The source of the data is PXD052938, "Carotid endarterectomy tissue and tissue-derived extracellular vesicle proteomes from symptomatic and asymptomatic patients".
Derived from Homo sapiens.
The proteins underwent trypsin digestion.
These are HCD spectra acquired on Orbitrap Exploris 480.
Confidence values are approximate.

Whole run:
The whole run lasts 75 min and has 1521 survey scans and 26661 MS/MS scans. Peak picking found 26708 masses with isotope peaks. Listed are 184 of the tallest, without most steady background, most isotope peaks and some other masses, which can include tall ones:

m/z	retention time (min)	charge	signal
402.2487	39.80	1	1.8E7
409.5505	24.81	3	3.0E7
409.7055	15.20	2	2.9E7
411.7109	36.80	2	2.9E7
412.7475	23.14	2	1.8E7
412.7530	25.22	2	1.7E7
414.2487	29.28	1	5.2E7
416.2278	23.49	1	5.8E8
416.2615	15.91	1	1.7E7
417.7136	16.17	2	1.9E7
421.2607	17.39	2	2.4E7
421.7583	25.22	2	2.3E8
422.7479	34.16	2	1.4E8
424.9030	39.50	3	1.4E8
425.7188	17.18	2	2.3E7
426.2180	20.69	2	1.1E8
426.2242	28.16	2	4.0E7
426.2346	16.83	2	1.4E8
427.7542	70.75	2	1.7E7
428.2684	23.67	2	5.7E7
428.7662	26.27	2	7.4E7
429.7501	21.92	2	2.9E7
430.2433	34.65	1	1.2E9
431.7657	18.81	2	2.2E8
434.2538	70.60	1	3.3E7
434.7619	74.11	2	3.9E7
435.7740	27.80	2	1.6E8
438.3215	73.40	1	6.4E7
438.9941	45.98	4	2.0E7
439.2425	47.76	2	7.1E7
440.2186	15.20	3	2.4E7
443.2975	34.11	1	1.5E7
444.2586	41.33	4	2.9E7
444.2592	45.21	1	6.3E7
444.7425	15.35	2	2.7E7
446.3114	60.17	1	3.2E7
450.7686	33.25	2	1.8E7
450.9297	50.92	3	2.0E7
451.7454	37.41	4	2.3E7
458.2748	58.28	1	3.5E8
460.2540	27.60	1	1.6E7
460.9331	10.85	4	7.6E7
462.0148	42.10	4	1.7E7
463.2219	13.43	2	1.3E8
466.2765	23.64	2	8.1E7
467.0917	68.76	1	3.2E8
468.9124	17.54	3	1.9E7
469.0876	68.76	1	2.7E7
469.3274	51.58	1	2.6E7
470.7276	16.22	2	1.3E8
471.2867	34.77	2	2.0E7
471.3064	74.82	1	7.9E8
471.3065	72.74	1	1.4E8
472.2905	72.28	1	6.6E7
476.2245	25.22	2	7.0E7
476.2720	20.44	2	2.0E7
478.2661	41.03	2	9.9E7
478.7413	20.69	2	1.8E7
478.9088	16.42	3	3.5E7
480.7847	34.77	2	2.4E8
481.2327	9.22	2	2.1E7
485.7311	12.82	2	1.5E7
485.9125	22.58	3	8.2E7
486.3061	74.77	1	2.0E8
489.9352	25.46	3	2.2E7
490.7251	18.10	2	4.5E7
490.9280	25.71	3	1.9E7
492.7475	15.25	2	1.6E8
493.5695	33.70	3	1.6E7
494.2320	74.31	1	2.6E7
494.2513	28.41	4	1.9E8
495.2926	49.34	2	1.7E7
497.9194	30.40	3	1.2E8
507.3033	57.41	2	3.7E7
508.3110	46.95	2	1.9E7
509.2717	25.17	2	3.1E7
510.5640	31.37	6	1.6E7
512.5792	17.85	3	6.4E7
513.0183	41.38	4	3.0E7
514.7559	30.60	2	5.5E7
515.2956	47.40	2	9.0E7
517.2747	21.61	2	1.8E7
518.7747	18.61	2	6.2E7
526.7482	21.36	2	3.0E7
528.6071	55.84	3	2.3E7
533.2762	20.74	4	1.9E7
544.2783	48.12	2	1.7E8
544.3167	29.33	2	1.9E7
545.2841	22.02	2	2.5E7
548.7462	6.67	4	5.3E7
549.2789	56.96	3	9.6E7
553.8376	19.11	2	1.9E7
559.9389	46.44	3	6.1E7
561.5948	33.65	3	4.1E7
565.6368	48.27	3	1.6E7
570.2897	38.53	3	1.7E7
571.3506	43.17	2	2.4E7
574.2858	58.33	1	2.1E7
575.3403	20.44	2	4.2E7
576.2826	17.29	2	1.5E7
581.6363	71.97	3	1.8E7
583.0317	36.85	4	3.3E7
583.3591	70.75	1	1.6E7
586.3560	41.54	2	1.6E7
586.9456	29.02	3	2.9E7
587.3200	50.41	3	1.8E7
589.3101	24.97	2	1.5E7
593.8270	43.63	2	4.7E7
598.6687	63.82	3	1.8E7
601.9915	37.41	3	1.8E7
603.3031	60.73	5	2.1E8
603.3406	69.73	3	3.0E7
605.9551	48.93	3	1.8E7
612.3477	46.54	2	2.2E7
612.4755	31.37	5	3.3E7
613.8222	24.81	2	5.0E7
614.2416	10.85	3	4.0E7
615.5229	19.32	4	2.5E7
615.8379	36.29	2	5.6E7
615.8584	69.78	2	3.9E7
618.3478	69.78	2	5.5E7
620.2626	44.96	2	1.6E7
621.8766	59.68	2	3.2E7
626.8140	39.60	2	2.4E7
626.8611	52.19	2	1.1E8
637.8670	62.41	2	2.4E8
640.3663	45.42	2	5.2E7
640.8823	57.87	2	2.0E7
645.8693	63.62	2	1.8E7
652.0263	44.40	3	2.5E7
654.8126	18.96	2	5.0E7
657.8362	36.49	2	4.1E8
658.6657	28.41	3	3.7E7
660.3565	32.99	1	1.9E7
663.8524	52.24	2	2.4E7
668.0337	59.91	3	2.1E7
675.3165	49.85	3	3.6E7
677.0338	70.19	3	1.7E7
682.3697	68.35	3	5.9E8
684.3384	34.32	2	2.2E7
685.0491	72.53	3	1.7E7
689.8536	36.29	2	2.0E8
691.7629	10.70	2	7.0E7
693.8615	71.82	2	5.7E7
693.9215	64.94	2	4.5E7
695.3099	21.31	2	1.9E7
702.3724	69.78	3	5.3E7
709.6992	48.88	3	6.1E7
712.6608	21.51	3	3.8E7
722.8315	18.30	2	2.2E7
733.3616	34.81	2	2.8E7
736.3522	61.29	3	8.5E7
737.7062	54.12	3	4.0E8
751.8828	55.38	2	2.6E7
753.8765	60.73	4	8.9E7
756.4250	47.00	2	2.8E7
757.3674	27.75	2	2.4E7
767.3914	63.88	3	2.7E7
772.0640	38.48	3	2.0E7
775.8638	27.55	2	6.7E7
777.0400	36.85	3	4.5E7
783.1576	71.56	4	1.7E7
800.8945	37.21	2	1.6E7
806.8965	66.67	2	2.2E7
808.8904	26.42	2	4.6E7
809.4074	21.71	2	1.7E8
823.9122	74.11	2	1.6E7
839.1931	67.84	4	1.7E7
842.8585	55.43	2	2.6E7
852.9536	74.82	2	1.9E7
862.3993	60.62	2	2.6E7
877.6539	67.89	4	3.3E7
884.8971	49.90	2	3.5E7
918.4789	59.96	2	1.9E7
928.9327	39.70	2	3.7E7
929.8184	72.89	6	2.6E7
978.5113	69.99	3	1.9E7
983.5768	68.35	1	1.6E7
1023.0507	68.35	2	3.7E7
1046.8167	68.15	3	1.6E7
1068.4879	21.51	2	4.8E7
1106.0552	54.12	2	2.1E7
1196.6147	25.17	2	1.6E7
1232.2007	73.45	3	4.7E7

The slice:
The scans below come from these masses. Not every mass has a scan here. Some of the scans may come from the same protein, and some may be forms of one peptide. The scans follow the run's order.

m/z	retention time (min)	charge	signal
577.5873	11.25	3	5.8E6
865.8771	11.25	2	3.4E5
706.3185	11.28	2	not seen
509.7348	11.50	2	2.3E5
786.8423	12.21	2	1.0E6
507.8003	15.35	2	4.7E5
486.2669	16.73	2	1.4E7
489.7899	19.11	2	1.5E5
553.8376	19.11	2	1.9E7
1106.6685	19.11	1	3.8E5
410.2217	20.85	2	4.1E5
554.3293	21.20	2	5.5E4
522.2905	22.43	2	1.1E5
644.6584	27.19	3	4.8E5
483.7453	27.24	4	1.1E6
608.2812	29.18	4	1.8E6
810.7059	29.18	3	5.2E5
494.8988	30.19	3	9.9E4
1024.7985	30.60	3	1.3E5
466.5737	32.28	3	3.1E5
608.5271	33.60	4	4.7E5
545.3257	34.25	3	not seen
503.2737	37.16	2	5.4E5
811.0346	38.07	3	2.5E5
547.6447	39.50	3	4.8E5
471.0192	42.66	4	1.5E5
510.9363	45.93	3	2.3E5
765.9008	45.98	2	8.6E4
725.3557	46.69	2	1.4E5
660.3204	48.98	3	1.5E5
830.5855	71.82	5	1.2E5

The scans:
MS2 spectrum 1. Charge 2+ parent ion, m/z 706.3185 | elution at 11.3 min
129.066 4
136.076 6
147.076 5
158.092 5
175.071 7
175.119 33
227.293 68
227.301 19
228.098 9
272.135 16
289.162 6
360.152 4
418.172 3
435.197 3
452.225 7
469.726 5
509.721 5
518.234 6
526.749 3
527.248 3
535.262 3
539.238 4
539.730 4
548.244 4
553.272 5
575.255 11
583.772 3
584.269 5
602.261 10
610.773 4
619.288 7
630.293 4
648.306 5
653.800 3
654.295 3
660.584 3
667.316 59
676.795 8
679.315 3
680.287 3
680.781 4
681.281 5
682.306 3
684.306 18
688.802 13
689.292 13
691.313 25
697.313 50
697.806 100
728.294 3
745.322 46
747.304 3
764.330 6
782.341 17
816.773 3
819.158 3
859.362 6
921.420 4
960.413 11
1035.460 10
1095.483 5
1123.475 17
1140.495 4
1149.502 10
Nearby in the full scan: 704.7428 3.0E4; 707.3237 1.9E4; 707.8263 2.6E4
Ion assignments:
prec-NH3^2 697.806
y5 667.316
prec-H2O^2 697.313
b7 745.322
y1 175.119
y6 782.341
b10 1123.475
y2-NH3 272.135
b9 960.413
y9-NH3^2 575.255
y8-NH3 1035.460
y9-NH3 1149.502
b3-H2O 228.098
y10^2 619.288
b2 175.071
y3 452.225
y8-NH3^2 518.234
immonium Y 136.076
b8 859.362
y6-H2O 764.330
y2 289.162
y4 553.272
y7^2 469.726
a10 1095.483
a2 147.076
y1-NH3 158.092
y7-NH3 921.420
b6 630.293
b4 360.152
y10-NH3^2 610.773
y9^2 583.772
b7-NH3 728.294
y11-NH3^2 654.295
y4-H2O 535.262
y11-H2O^2 653.800
y8^2 iso1 527.248
y8^2 526.749
y3-NH3 435.197
Putative peptide: SSANNRDNTYNR - 99%
Source protein: Fibrinogen alpha chain (FGA, P02671)

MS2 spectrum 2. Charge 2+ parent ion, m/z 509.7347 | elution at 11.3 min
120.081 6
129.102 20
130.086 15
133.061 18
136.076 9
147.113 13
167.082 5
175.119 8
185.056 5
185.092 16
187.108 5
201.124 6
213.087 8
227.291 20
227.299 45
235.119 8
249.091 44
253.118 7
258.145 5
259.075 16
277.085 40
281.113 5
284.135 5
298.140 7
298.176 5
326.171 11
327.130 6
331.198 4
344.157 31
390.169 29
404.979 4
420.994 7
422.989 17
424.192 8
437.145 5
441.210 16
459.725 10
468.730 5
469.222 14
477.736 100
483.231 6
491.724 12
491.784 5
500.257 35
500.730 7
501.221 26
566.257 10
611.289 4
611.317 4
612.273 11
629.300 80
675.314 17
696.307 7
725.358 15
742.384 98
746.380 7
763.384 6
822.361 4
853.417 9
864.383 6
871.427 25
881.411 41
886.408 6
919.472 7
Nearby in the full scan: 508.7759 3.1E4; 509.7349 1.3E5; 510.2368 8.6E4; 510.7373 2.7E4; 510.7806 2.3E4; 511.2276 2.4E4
Ion assignments:
prec-CH4SO^2 477.736
y7 742.384
y6 629.300
a2 249.091
b2 277.085
y5 500.257
y4 344.157
b3 390.169
prec-NH3^2 501.221
y8 871.427
y1 133.061
b5 675.314
b2-H2O 259.075
y7-NH3 725.358
b3-CH4SO 326.171
y6-NH3 612.273
y8-H2O 853.417
b2-CH4SO 213.087
prec-H2O^2 500.730
y4-NH3 327.130
y5-NH3 483.231
b8 886.408
b5-CH4SO 611.317
y6-H2O 611.289
Putative peptide: M[+15.9949]ELERPGGN - 99%
Source protein: Fibrinogen alpha chain (FGA, P02671)

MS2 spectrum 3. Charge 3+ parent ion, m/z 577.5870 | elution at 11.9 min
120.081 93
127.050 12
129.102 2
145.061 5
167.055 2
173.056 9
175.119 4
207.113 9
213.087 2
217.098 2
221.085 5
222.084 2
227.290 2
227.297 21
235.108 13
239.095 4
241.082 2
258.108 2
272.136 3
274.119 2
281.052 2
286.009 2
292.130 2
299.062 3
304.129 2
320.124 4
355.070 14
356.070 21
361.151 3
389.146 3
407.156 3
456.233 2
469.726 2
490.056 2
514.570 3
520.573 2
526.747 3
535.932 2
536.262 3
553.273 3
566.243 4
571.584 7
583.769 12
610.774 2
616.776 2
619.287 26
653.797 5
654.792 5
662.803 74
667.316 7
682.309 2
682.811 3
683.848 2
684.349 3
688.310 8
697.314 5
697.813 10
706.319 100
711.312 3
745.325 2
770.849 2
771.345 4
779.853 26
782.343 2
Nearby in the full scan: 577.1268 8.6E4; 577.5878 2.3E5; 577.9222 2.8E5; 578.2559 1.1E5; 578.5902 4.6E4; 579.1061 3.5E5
Compared with scan 1, the neutral mass is about 319.12 Da heavier. The peaks in common include that scan's y1, y4, y5, y6, y7^2, y8^2, y9^2 and y10^2.
Ion assignments:
y12^2 706.319
immonium F 120.081
y11^2 662.803
y13^2 779.853
y10^2 619.287
internal FS 235.108
y9^2 583.769
y12-NH3^2 697.813
b2 173.056
internal FS-CO 207.113
prec-H2O^3 571.584
y5 667.316
y12-H2O^2 697.314
y11-H2O^2 653.797
a2 145.061
y1 175.119
b3 320.124
y13-NH3^2 771.345
y8^2 526.747
b4 407.156
b4-H2O 389.146
y2-NH3 272.136
y4 553.273
y10-NH3^2 610.774
y13-H2O^2 770.849
y7^2 469.726
y6 782.343
a3 292.130
internal FS-H2O 217.098
internal ANNR 456.233
Putative peptide: GDFSSANNRDNTYNR - 99%
Source protein: Fibrinogen alpha chain (FGA, P02671)

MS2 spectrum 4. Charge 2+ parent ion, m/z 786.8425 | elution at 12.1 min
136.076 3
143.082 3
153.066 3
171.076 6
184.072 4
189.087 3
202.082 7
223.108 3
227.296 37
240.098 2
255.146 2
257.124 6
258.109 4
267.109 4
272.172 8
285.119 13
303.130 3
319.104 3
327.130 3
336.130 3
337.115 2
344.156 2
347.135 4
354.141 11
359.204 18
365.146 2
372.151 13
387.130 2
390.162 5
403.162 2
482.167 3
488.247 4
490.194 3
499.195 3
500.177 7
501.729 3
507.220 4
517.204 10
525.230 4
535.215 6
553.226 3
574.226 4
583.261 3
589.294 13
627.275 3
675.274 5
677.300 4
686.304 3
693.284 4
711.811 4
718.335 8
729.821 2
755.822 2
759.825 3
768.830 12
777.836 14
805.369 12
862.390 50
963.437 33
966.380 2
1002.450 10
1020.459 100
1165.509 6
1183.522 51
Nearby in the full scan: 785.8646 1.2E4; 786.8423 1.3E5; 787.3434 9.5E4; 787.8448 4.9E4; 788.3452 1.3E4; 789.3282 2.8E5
Ion assignments:
y10 1020.459
y11 1183.522
y8 862.390
y9 963.437
y3 359.204
prec-H2O^2 777.836
b4-H2O 285.119
b5-H2O 372.151
y5 589.294
y7 805.369
y10-H2O 1002.450
y6 718.335
y2 272.172
b3 202.082
y11-H2O 1165.509
internal ST-H2O 171.076
b6-H2O 535.215
b5 390.162
a6 525.230
b8-H2O 693.284
y4 488.247
b3-H2O 184.072
y13-H2O^2 677.300
b6 553.226
y13^2 686.304
b4 303.130
immonium Y 136.076
internal ST 189.087
y10-H2O^2 501.729
y11-H2O^2 583.261
y14^2 729.821
y2-NH3 255.146
b11-H2O 966.380
Putative peptide: GGSTSYGTGSETESPR - 99%
Source protein: Fibrinogen alpha chain (FGA, P02671)

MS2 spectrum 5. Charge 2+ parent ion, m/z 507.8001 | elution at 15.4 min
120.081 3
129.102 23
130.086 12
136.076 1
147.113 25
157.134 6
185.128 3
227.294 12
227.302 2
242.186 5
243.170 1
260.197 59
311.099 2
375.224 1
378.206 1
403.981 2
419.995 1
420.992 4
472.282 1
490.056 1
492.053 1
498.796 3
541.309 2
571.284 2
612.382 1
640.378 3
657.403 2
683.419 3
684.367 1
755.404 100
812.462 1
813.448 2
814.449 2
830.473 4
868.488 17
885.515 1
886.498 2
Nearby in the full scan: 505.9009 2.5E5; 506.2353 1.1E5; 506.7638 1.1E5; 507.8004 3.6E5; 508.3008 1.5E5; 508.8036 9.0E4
Ion assignments:
b7 755.404
y2 260.197
y1 147.113
y1-H2O 129.102
b8 868.488
y1-NH3 130.086
a2 157.134
y2-H2O 242.186
y7 830.473
prec-H2O^2 498.796
b2 185.128
b6 640.378
b5 541.309
y7-NH3 813.448
y2-NH3 243.170
y3 375.224
b7^2 378.206
y7-H2O 812.462
y8^2 472.282
a6 612.382
Putative peptide: ALAREVDLK - 99%
Source protein: Fibrinogen alpha chain (FGA, P02671)

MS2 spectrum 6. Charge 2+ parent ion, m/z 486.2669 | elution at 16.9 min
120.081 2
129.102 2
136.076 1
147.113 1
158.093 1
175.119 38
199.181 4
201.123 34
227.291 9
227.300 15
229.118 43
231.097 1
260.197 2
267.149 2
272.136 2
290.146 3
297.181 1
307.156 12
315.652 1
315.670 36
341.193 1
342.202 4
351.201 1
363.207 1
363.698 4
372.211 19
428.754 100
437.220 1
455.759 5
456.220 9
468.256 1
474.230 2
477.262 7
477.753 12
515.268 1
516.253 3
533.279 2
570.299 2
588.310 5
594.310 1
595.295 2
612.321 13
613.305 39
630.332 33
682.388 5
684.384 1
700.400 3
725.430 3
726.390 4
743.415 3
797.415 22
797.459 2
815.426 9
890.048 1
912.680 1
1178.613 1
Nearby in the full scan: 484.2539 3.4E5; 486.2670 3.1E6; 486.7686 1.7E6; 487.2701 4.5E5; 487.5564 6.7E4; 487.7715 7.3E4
Ion assignments:
y7^2 428.754
b2 229.118
y5-NH3 613.305
y1 175.119
y5^2 315.670
a2 201.123
y5 630.332
b7 797.415
y6^2 372.211
y5-H2O 612.321
y5-NH3^2 307.156
prec-NH3^2 477.753
internal PSRD 456.220
prec-H2O^2 477.262
b6 682.388
y6-NH3 726.390
b3 342.202
y6-NH3^2 363.698
y4-NH3 516.253
y6 743.415
y2 290.146
y4 533.279
y2-H2O 272.136
y1-NH3 158.093
y4-H2O 515.268
internal PSR 341.193
y6-H2O^2 363.207
Putative peptide: DLLPSRDR - 99%
Source protein: Fibrinogen alpha chain (FGA, P02671)

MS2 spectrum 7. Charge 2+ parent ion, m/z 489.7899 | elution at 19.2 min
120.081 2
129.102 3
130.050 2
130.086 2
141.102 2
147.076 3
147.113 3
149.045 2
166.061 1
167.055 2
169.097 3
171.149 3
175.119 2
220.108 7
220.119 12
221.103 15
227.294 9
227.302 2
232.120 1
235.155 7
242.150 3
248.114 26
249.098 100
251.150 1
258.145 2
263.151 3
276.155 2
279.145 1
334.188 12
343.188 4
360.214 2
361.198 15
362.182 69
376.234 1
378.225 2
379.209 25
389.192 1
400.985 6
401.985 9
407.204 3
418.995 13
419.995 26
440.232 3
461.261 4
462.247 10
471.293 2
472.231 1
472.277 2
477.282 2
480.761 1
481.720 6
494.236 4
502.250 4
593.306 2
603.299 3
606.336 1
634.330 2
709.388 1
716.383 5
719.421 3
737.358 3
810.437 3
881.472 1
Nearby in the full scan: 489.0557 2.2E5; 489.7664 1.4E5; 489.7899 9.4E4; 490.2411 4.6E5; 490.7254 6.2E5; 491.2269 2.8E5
Ion assignments:
y1 147.076
y2-H2O 242.150
b6 719.421
b6^2 360.214
y1-NH3 130.050
b5 606.336
Putative peptide: VQHIQLLQ - 25%
Source protein: Fibrinogen alpha chain (FGA, P02671), if the peptide is right

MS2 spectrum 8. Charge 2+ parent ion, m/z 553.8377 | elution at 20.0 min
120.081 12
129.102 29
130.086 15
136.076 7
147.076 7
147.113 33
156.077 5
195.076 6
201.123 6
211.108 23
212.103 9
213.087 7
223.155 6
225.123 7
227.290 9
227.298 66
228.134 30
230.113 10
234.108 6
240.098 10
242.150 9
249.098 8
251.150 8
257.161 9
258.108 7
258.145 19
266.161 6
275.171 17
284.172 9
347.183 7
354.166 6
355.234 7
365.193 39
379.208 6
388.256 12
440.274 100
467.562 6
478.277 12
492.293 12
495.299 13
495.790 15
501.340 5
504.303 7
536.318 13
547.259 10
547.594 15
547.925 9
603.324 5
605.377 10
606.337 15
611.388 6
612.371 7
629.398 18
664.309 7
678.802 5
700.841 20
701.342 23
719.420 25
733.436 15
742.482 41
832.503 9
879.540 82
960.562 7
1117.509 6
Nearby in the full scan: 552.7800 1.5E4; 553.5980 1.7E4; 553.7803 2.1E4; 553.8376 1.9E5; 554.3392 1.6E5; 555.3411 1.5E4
Ion assignments:
y7^2 440.274
y7 879.540
y6 742.482
b3 365.193
y1 147.113
b2 228.134
y1-H2O 129.102
b6 719.420
b2-NH3 211.108
y2-NH3 258.145
y5 629.398
y2 275.171
b5 606.337
y1-NH3 130.086
y8-NH3^2 495.790
b4 478.277
y3 388.256
internal HIQL 492.293
b7 832.503
y2-H2O 257.161
internal IQ 242.150
internal HI 251.150
y8^2 504.303
internal IQL 355.234
b3-H2O 347.183
b8 960.562
y5-NH3 612.371
internal QHI 379.208
internal HI-CO 223.155
y4 501.340
Putative peptide: VQHIQLLQK - 99%
Source protein: Fibrinogen alpha chain (FGA, P02671)

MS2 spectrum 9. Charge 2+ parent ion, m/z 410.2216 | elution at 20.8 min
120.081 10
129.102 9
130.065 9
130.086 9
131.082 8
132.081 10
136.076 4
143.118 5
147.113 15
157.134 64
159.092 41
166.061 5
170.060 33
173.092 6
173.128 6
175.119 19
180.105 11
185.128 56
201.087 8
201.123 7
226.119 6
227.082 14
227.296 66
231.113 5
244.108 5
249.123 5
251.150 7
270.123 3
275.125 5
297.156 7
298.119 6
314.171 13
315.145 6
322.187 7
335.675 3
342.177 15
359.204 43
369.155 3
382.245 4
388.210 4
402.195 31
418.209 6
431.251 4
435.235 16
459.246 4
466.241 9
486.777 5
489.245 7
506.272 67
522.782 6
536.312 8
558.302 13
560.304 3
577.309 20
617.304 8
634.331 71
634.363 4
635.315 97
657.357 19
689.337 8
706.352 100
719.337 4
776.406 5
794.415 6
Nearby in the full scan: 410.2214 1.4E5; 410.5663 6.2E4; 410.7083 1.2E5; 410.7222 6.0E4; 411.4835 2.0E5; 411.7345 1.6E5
Ion assignments:
y6 706.352
y5 635.315
y4 506.272
a2 157.134
b2 185.128
y3 359.204
y1 175.119
y3-NH3 342.177
b3 314.171
immonium F 120.081
y5-H2O 617.304
internal AE 201.087
y4-NH3 489.245
internal AE-CO 173.092
Putative peptide: IAEFPSR - 99%
Source protein: Fibrinogen alpha chain (FGA, P02671)

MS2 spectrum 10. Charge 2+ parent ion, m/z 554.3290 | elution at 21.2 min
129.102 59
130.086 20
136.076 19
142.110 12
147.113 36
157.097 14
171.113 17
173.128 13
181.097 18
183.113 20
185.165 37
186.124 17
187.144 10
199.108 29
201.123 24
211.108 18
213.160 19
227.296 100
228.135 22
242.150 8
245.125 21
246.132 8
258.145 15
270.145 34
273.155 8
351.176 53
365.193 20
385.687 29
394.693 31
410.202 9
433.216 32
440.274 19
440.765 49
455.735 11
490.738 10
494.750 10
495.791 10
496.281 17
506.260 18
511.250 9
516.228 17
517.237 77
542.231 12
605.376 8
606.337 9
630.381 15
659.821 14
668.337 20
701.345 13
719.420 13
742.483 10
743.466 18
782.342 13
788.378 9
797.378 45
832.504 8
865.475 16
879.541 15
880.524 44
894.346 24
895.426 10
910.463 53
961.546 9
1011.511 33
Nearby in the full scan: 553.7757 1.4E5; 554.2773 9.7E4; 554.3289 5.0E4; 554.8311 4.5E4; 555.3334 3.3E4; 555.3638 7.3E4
Relative to scan 8, this peptide measures about 0.98 Da heavier. The peaks in common include that scan's b2, b3, b5, b6, b7 and y1. Moved by the same mass, divided by the ion's charge: that scan's b8 to 961.546, y5 to 630.381, y6 to 743.466, y7 to 880.524, y7^2 to 440.765.
Ion assignments:
y1-H2O 129.102
y7^2 440.765
y7 880.524
y1 147.113
b2 228.135
y1-NH3 130.086
b3 365.193
b2-NH3 211.108
y6 743.466
y8-NH3^2 496.281
y5 630.381
y2-H2O 258.145
b6 719.420
b5 606.337
b8 961.546
b7 832.504
Putative peptide: VQHIQLLQ[+0.9840]K - 99%
Source protein: Fibrinogen alpha chain (FGA, P02671)

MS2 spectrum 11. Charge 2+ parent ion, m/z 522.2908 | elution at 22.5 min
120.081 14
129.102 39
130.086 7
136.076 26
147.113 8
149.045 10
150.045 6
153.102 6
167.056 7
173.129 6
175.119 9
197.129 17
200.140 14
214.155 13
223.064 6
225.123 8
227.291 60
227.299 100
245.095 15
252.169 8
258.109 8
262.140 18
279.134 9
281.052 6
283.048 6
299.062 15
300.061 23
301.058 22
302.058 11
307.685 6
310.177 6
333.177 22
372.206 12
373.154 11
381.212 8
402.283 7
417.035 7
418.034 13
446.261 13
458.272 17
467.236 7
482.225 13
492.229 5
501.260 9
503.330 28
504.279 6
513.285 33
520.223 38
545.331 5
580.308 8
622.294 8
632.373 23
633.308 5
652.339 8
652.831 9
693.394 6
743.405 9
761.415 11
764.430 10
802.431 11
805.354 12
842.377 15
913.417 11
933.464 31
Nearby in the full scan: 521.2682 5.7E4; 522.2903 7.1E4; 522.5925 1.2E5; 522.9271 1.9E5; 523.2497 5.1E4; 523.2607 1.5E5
Ion assignments:
prec-H2O^2 513.285
y3 333.177
y2 262.140
a2 214.155
y4 446.261
b4-NH3 482.225
y7 802.431
b7-H2O 764.430
b2-NH3 225.123
b5-H2O 580.308
b6-H2O 693.394
y5 545.331
Putative peptide: QLEQVIAKD - 99%
Source protein: Fibrinogen alpha chain (FGA, P02671)

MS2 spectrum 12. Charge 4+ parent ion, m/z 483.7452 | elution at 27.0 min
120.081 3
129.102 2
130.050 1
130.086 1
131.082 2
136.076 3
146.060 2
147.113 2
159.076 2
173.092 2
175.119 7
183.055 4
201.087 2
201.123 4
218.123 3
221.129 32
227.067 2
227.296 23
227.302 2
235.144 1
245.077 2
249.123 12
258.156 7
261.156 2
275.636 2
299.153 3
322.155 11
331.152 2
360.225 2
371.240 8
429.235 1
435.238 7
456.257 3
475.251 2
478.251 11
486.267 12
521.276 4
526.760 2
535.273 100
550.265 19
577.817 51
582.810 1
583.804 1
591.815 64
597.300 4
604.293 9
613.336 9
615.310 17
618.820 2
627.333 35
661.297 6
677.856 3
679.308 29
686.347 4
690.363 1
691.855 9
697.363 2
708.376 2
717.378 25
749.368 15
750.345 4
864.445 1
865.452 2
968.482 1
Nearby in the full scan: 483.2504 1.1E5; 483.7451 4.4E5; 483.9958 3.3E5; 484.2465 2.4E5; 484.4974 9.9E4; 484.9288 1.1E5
Ion assignments:
b9^2 535.273
b10^2 591.815
b11^2 627.333
y5 679.308
y4 550.265
y5-CH4SO 615.310
b13^2 749.368
y4-CH4SO 486.267
y2 322.155
b8^2 478.251
b12^2 691.855
y3-CH4SO 371.240
y3 435.238
y2-CH4SO 258.156
y1 175.119
y5-H2O 661.297
y6 750.345
y6-CH4SO 686.347
y3^2 218.123
b4 456.257
b11-NH3^2 618.820
y5-H2O^2 331.152
internal AE-CO 173.092
internal ED-H2O 227.067
internal ED 245.077
internal AE 201.087
y4^2 275.636
b9-NH3^2 526.760
b10-H2O^2 582.810
Putative peptide: ARVEVERDNLAEDIM[+15.9949]R - 99%
Source protein: Vimentin (VIM, P08670)
Apparently also in the isolation window: TFIEDVNK (2+), giving y1 147.113, b2 249.123, y2 261.156, y3 360.225, y4 475.251, y5 604.293, y6 717.378, y7 864.445

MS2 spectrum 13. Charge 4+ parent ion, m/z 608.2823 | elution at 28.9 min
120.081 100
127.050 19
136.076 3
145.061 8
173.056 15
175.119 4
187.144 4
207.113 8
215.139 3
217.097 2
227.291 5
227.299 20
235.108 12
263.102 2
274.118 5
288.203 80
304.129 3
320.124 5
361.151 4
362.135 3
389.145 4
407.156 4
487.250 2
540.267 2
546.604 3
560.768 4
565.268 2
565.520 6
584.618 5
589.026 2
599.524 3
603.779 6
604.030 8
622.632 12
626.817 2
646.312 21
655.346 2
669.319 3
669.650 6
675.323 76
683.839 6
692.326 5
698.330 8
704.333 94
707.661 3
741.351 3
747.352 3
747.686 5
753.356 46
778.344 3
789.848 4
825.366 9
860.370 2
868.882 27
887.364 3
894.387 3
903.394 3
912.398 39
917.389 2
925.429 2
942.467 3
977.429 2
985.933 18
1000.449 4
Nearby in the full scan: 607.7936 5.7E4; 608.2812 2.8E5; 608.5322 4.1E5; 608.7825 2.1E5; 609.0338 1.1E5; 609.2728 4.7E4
Against scan 3, the neutral mass is about 699.36 Da heavier. Recurring here: that scan's b2, b3, b4 and y1.
Ion assignments:
immonium F 120.081
y18^3 704.333
y2 288.203
y17^3 675.323
y19^3 753.356
y16^3 646.312
b2 173.056
internal FS 235.108
y15^3 622.632
prec-NH3^4 604.030
internal FS-CO 207.113
a2 145.061
prec-H2O^4 603.779
y11^2 683.839
b3 320.124
y14^3 584.618
b4-H2O 389.145
b4 407.156
y1 175.119
immonium Y 136.076
y12^2 741.351
y13^3 546.604
internal FS-H2O 217.097
y10^2 626.817
y19^4 565.268
internal DF 263.102
Putative peptide: GDFSSANNRDNTYNRVSEDLR - 99%
Source protein: Fibrinogen alpha chain (FGA, P02671)

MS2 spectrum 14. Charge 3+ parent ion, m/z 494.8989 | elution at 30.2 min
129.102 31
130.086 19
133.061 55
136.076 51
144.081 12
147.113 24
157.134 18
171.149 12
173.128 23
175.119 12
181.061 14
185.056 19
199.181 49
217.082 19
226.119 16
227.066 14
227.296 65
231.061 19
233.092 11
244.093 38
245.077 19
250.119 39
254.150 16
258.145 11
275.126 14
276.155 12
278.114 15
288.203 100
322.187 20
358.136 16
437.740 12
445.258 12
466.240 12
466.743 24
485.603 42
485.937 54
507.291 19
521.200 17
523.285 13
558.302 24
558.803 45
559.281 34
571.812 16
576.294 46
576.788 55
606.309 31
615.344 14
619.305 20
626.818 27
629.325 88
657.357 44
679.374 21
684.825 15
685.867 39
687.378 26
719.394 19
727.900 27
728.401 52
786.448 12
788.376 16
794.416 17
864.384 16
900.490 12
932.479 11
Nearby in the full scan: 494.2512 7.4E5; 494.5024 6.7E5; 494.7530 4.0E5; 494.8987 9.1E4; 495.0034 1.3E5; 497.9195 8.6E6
Relative to scan 13, the neutral mass is about 947.43 Da lighter. Shared peaks include scan 13's y1, y2 and y10^2.
Ion assignments:
y2 288.203
immonium Y 136.076
y9^2 576.294
y10^2 626.818
y5 619.305
b2 231.061
b7 864.384
y1 175.119
y7^2 437.740
Putative peptide: DN[+0.9840]TYNRVSEDLR - 98%
Source protein: Fibrinogen alpha chain (FGA, P02671)

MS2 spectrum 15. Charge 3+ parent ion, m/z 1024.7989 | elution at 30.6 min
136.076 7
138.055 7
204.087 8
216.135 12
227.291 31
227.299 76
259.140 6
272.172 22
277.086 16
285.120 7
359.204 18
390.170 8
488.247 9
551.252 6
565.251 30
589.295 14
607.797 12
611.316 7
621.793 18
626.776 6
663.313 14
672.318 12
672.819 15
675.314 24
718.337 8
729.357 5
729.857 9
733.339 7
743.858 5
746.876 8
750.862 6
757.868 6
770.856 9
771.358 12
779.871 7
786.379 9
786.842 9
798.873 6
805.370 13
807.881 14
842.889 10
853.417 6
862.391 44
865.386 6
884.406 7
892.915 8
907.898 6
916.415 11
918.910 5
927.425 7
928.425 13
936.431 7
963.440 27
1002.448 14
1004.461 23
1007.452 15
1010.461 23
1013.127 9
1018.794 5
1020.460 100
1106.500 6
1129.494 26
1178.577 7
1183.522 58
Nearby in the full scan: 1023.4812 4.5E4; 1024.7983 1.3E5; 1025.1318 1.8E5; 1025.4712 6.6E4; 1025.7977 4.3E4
Compared with scan 2, the neutral mass is about 2053.92 Da heavier. Shared peaks include scan 2's b2, b3 and b5.
Ion assignments:
y10 1020.460
y11 1183.522
y8 862.391
b10^2 565.251
y9 963.440
b10 1129.494
b5 675.314
y2 272.172
y3 359.204
b11^2 621.793
b2 277.086
b12^2 iso1 672.819
y5 589.295
b12-H2O^2 663.313
y10-H2O 1002.448
b15^2 807.881
y7 805.370
b14-NH3^2 iso1 771.358
b12^2 672.318
b16-NH3^2 842.889
b14-NH3^2 770.856
y4 488.247
y16^2 786.842
y6 718.337
b17-H2O^2 892.915
b3 390.170
b18-H2O^2 936.431
immonium Y 136.076
b5-CH4SO 611.316
b11-CH4SO 1178.577
b15-H2O^2 798.873
y17^2 865.386
internal TR[+0.9840] 259.140
y12-H2O^2 626.776
b13^2 750.862
prec-H2O^3 1018.794
Putative peptide: M[+15.9949]ELERPGGNEITR[+0.9840]GGSTSYGTGSETESPR - 99%
Source protein: Fibrinogen alpha chain (FGA, P02671)

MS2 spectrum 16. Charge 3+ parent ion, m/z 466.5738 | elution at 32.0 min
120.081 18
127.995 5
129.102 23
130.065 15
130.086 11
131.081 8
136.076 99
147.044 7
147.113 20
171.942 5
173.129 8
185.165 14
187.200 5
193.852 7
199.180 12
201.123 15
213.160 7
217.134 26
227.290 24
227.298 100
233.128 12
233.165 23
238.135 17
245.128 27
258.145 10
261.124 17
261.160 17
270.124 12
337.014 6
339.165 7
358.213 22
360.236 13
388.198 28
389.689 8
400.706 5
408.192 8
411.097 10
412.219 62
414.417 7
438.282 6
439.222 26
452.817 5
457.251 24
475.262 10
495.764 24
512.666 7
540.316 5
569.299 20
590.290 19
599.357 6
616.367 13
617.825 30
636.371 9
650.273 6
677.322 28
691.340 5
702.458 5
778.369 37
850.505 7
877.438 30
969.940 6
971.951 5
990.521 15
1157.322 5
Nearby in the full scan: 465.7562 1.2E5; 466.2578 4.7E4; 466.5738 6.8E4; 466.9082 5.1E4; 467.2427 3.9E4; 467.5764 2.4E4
Ion assignments:
immonium Y 136.076
y11^3 412.219
y7 778.369
y11^2 617.825
y8 877.438
y6 677.322
internal PF 245.128
internal PF-CO 217.134
y8^2 439.222
y9^2 495.764
y4-H2O 457.251
internal FI-CO 233.165
y1-H2O 129.102
internal PFI 358.213
y1 147.113
y10^2 569.299
y5 590.290
immonium F 120.081
y4^2 238.135
b2 261.124
internal FI 261.160
y9 990.521
internal VT 201.123
internal IV-CO 185.165
y3 360.236
a2 233.128
y1-NH3 130.086
y4 475.262
internal VT-CO 173.129
b3 408.192
y7^2 389.689
y6^2 339.165
internal IV 213.160
Putative peptide: YPFIVTSDDGRK - 99%
Source protein: 5'-nucleotidase (NT5E, P21589)

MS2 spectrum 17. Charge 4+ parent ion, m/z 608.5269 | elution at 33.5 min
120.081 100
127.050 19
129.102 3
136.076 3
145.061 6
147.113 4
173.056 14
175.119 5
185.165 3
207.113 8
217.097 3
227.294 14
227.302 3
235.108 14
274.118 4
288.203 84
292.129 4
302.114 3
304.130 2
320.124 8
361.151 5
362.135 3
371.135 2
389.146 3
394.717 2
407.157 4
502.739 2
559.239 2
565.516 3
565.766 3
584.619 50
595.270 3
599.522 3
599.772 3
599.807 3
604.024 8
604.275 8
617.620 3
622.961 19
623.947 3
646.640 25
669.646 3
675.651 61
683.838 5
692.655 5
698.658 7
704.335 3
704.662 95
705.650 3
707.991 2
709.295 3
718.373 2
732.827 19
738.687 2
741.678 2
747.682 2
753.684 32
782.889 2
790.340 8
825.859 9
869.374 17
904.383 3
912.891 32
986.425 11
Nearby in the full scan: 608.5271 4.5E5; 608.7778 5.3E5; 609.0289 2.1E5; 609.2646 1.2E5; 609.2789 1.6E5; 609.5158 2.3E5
Ion assignments:
immonium F 120.081
y18^3 704.662
y2 288.203
y17^3 675.651
y19^3 753.684
y16^3 646.640
y15^3 622.961
b2 173.056
internal FS 235.108
prec-NH3^4 604.275
prec-H2O^4 604.024
internal FS-CO 207.113
b3 320.124
a2 145.061
y1 175.119
y11^2 683.838
b4 407.157
a3 292.129
y19^4 iso1 565.766
internal FS-H2O 217.097
b4-H2O 389.146
b3-H2O 302.114
immonium Y 136.076
y19^4 565.516
y6 718.373
Putative peptide: GDFSSANN[+0.9840]RDNTYNRVSEDLR - 45%; else GDFSSAN[+0.9840]NRDNTYNRVSEDLR - 35%
Localization is not certain.
Source protein: Fibrinogen alpha chain (FGA, P02671), if the peptide is right

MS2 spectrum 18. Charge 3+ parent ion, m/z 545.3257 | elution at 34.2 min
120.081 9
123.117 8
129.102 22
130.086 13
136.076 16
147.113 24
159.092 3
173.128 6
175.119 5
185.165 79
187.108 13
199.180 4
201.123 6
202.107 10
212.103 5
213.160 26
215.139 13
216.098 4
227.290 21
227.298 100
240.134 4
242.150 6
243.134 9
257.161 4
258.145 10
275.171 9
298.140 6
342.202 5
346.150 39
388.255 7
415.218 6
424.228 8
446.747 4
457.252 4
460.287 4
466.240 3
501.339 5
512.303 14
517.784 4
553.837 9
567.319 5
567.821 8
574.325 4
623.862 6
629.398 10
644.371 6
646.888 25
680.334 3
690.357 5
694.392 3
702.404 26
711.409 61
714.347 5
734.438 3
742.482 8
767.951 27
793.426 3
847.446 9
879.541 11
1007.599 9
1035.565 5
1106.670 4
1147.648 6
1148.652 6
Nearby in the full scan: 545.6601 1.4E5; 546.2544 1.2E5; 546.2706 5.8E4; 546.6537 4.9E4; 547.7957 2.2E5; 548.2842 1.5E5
Relative to scan 8, the neutral mass is about 527.29 Da heavier. Recurring here: scan 8's y1, y2, y3, y4, y5, y6 and y7. Moved by the same mass, divided by the ion's charge: scan 8's y8^2 to 767.951 (y12^2 here).
Ion assignments:
a2 185.165
y11^2 711.409
y12^2 767.951
y11-H2O^2 702.404
b2 213.160
y10^2 646.888
y1 147.113
y1-H2O 129.102
y12^3 512.303
internal IE-CO 215.139
y1-NH3 130.086
y7 879.541
y2-NH3 258.145
y5 629.398
y9^2 553.837
y2 275.171
internal IE 243.134
y8 1007.599
y6 742.482
y3 388.255
b10^2 623.862
internal EK[+58.0055]V 415.218
internal IQ 242.150
y4 501.339
b9^2 567.319
b3 342.202
y2-H2O 257.161
b7^2 446.747
y9 1106.670
Putative peptide: VIEK[+58.0055]VQHIQLLQK - 75%
Source protein: Fibrinogen alpha chain (FGA, P02671), if the peptide is right

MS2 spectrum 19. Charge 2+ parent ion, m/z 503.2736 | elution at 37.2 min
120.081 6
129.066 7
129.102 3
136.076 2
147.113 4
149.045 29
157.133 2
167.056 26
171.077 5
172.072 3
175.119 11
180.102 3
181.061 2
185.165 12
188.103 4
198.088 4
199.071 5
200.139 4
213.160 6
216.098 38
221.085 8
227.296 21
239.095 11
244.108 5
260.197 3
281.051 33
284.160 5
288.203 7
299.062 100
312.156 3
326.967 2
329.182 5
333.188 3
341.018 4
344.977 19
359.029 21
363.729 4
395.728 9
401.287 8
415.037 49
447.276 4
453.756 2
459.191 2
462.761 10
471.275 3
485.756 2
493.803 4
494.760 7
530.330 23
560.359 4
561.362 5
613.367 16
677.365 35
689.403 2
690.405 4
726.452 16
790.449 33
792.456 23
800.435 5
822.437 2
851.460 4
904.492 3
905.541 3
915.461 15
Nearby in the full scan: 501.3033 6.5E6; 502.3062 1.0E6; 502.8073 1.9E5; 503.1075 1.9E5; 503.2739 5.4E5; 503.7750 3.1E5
Ion assignments:
b2 216.098
y5 677.365
y6 790.449
y4 530.330
y6-CH4SO 726.452
y5-CH4SO 613.367
y1 175.119
y6^2 395.728
y3 401.287
prec-NH3^2 494.760
y2 288.203
b3 329.182
b2-NH3 199.071
b2-H2O 198.088
a2 188.103
y6-CH4SO^2 363.729
b3-NH3 312.156
y7 904.492
prec-CH4SO^2 471.275
b4-NH3 459.191
Putative peptide: TNIM[+15.9949]EILR - 99%
Source protein: Fibrinogen alpha chain (FGA, P02671)

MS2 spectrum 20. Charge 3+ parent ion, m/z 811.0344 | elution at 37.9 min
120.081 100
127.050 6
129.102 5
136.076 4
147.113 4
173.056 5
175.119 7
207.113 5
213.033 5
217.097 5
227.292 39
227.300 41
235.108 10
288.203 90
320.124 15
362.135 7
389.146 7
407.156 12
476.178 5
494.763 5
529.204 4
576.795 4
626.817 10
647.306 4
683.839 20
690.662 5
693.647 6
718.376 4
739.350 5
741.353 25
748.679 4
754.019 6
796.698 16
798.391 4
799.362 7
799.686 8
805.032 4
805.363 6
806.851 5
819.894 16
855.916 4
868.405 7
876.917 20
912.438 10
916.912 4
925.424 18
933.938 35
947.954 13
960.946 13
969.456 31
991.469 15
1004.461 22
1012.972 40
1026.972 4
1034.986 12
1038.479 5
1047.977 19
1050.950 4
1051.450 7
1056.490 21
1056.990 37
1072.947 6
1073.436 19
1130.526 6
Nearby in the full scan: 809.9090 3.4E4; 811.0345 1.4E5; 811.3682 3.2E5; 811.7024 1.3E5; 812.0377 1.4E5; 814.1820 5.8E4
Relative to scan 13, this peptide measures about 0.98 Da heavier. Shared peaks include that scan's b2, b3, b4, y1, y2, y10^2, y11^2 and y12^2.
Ion assignments:
immonium F 120.081
y2 288.203
y17^2 1012.972
y18^2 iso1 1056.990
y15^2 933.938
y16^2 969.456
y12^2 741.353
y17-NH3^2 1004.461
y18^2 1056.490
y14^2 876.917
y11^2 683.839
y18-NH3^2 1047.977
y15-NH3^2 925.424
y13^2 819.894
b3 320.124
y16-NH3^2 960.946
b4 407.156
y10^2 626.817
internal FS 235.108
b4-H2O 389.146
y14-NH3^2 868.405
y1 175.119
prec-NH3^3 805.363
internal FS-CO 207.113
internal FS-H2O 217.097
b2 173.056
b5-H2O 476.178
y8^2 494.763
y6 718.376
prec-H2O^3 805.032
immonium Y 136.076
Putative peptide: GDFSSANNR[+0.9840]DNTYNRVSEDLR - 90%
Source protein: Fibrinogen alpha chain (FGA, P02671)

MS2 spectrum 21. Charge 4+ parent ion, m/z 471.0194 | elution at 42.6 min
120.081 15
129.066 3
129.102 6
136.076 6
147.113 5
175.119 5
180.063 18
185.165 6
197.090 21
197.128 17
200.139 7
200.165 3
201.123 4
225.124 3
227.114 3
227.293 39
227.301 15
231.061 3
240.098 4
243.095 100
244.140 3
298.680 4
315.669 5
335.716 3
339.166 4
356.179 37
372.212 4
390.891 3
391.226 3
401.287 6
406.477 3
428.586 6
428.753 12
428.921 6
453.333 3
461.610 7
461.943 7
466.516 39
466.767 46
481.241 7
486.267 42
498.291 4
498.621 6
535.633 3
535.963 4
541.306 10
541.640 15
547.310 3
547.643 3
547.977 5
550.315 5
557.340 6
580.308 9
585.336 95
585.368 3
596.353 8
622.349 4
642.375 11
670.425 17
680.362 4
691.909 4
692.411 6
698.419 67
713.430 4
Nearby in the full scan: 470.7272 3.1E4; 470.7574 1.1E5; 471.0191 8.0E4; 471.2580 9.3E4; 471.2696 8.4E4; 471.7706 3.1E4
Relative to scan 6, this peptide measures about 909.53 Da heavier. Shared peaks include that scan's y1, y5^2, y6^2 and y7^2.
Ion assignments:
prec-NH3^4 466.767
y8^2 486.267
prec-H2O^4 466.516
y7^2 428.753
y11^2 642.375
y9-H2O^2 541.306
b5-H2O 580.308
y12^3 iso1 461.943
b4-H2O 481.241
y12^3 461.610
y11^3 iso1 428.921
y12^2 iso1 692.411
y11^3 428.586
y1 175.119
y9^2 550.315
y14^3 iso2 547.977
y5^2 315.669
y6^2 372.212
y12^2 691.909
y14^3 iso1 547.643
y10^3 iso1 391.226
y14^3 547.310
y10^3 390.891
b2-NH3 225.124
Putative peptide: QLEQVIAKDLLPSRDR - 99%
Source protein: Fibrinogen alpha chain (FGA, P02671)

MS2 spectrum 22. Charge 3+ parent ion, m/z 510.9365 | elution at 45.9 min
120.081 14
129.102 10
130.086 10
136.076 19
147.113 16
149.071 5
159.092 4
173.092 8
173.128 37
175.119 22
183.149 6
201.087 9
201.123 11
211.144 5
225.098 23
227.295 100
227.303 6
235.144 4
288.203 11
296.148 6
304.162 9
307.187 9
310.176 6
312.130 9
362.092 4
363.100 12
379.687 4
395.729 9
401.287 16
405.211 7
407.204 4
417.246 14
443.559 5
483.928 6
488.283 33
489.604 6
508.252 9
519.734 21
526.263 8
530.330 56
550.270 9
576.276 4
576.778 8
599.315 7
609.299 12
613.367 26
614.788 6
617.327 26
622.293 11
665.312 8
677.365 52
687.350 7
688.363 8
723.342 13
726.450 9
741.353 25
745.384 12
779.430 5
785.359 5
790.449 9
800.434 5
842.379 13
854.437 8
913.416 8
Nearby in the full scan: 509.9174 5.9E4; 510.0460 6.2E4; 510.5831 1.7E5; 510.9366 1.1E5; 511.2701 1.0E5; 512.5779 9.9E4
Against scan 19, this peptide measures about 525.26 Da heavier. Shared peaks include scan 19's y1, y2, y3, y4, y5, y6 and y6^2. Moved by the same mass: scan 19's b2 to 741.353 (b7 here), b3 to 854.437 (b8 here).
Ion assignments:
y4 530.330
y5 677.365
y5-CH4SO 613.367
b7 741.353
b2 225.098
y1 175.119
y3 401.287
b7-H2O 723.342
b6-H2O 609.299
y2 288.203
y6^2 395.729
y6-CH4SO 726.450
y6 790.449
b3 312.130
b5-H2O 508.252
b5 526.263
b8 854.437
prec-CH4SO^3 489.604
b4-H2O 407.204
Putative peptide: SHSLTTNIM[+15.9949]EILR - 99%
Source protein: Fibrinogen alpha chain (FGA, P02671)

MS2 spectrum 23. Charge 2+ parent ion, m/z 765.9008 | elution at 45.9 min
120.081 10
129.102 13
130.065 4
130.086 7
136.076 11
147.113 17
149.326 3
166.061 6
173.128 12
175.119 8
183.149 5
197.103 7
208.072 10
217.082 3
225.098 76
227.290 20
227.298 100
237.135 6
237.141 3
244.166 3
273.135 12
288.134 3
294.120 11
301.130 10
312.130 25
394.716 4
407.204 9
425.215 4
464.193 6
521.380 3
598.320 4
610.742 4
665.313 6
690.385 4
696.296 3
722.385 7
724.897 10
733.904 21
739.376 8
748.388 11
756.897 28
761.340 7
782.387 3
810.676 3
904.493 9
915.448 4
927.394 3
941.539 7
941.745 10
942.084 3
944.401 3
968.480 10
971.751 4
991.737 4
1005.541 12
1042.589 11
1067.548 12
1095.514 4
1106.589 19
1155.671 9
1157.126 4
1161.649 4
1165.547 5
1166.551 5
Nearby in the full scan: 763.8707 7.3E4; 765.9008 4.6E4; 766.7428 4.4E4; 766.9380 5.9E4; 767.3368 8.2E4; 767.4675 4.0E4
Same neutral mass as scan 22, at another charge and at about the same time. Recurring here: that scan's b2, b3 and y1.
Ion assignments:
b2 225.098
prec-H2O^2 756.897
b3 312.130
prec-CH4SO^2 733.904
y9 1106.589
y8 1005.541
y9-CH4SO 1042.589
b3-H2O 294.120
y10-CH4SO 1155.671
b4-H2O 407.204
y7 904.493
y1 175.119
y8-CH4SO 941.539
a2 197.103
y12^2 722.385
b4 425.215
y12-CH4SO^2 690.385
Putative peptide: SHSLTTNIM[+15.9949]EILR - 99%
Source protein: Fibrinogen alpha chain (FGA, P02671)

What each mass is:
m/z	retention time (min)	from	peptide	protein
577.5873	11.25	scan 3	GDFSSANNRDNTYNR	FGA
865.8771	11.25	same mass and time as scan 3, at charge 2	GDFSSANNRDNTYNR	FGA
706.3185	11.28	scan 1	SSANNRDNTYNR	FGA
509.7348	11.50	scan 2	M[+15.9949]ELERPGGN	FGA
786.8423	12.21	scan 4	GGSTSYGTGSETESPR	FGA
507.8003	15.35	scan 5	ALAREVDLK	FGA
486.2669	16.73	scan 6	DLLPSRDR	FGA
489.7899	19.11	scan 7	VQHIQLLQ (only a guess)	FGA, if the peptide is right
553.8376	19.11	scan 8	VQHIQLLQK	FGA
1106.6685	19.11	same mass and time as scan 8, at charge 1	VQHIQLLQK	FGA
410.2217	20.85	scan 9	IAEFPSR	FGA
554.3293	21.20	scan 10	VQHIQLLQ[+0.9840]K	FGA
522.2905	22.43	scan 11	QLEQVIAKD	FGA
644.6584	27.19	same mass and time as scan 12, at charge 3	ARVEVERDNLAEDIM[+15.9949]R	VIM
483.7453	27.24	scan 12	ARVEVERDNLAEDIM[+15.9949]R	VIM
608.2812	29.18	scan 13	GDFSSANNRDNTYNRVSEDLR	FGA
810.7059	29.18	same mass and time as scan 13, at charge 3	GDFSSANNRDNTYNRVSEDLR	FGA
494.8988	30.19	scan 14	DN[+0.9840]TYNRVSEDLR	FGA
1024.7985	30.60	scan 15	M[+15.9949]ELERPGGNEITR[+0.9840]GGSTSYGTGSETESPR	FGA
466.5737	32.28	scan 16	YPFIVTSDDGRK	NT5E
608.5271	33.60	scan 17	GDFSSANN[+0.9840]RDNTYNRVSEDLR (only a guess)	FGA, if the peptide is right
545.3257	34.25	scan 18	VIEK[+58.0055]VQHIQLLQK (uncertain)	FGA, if the peptide is right
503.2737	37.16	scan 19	TNIM[+15.9949]EILR	FGA
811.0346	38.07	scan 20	GDFSSANNR[+0.9840]DNTYNRVSEDLR	FGA
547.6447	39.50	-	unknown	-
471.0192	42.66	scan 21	QLEQVIAKDLLPSRDR	FGA
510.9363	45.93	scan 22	SHSLTTNIM[+15.9949]EILR	FGA
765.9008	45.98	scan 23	SHSLTTNIM[+15.9949]EILR	FGA
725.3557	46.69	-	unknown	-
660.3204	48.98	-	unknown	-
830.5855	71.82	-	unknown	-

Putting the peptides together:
- Scans 1, 2, 3, 4, 5, 6, 8, 9, 10, 11, 13, 14, 15, 19, 20, 21, 22 and 23: 15 peptides of Fibrinogen alpha chain (FGA, P02671). These scans cover residues 102-135, 149-157, 187-195, 203-218, 259-287 and 567-573 of its 866 residues. Scans 7, 17 and 18 may belong here too.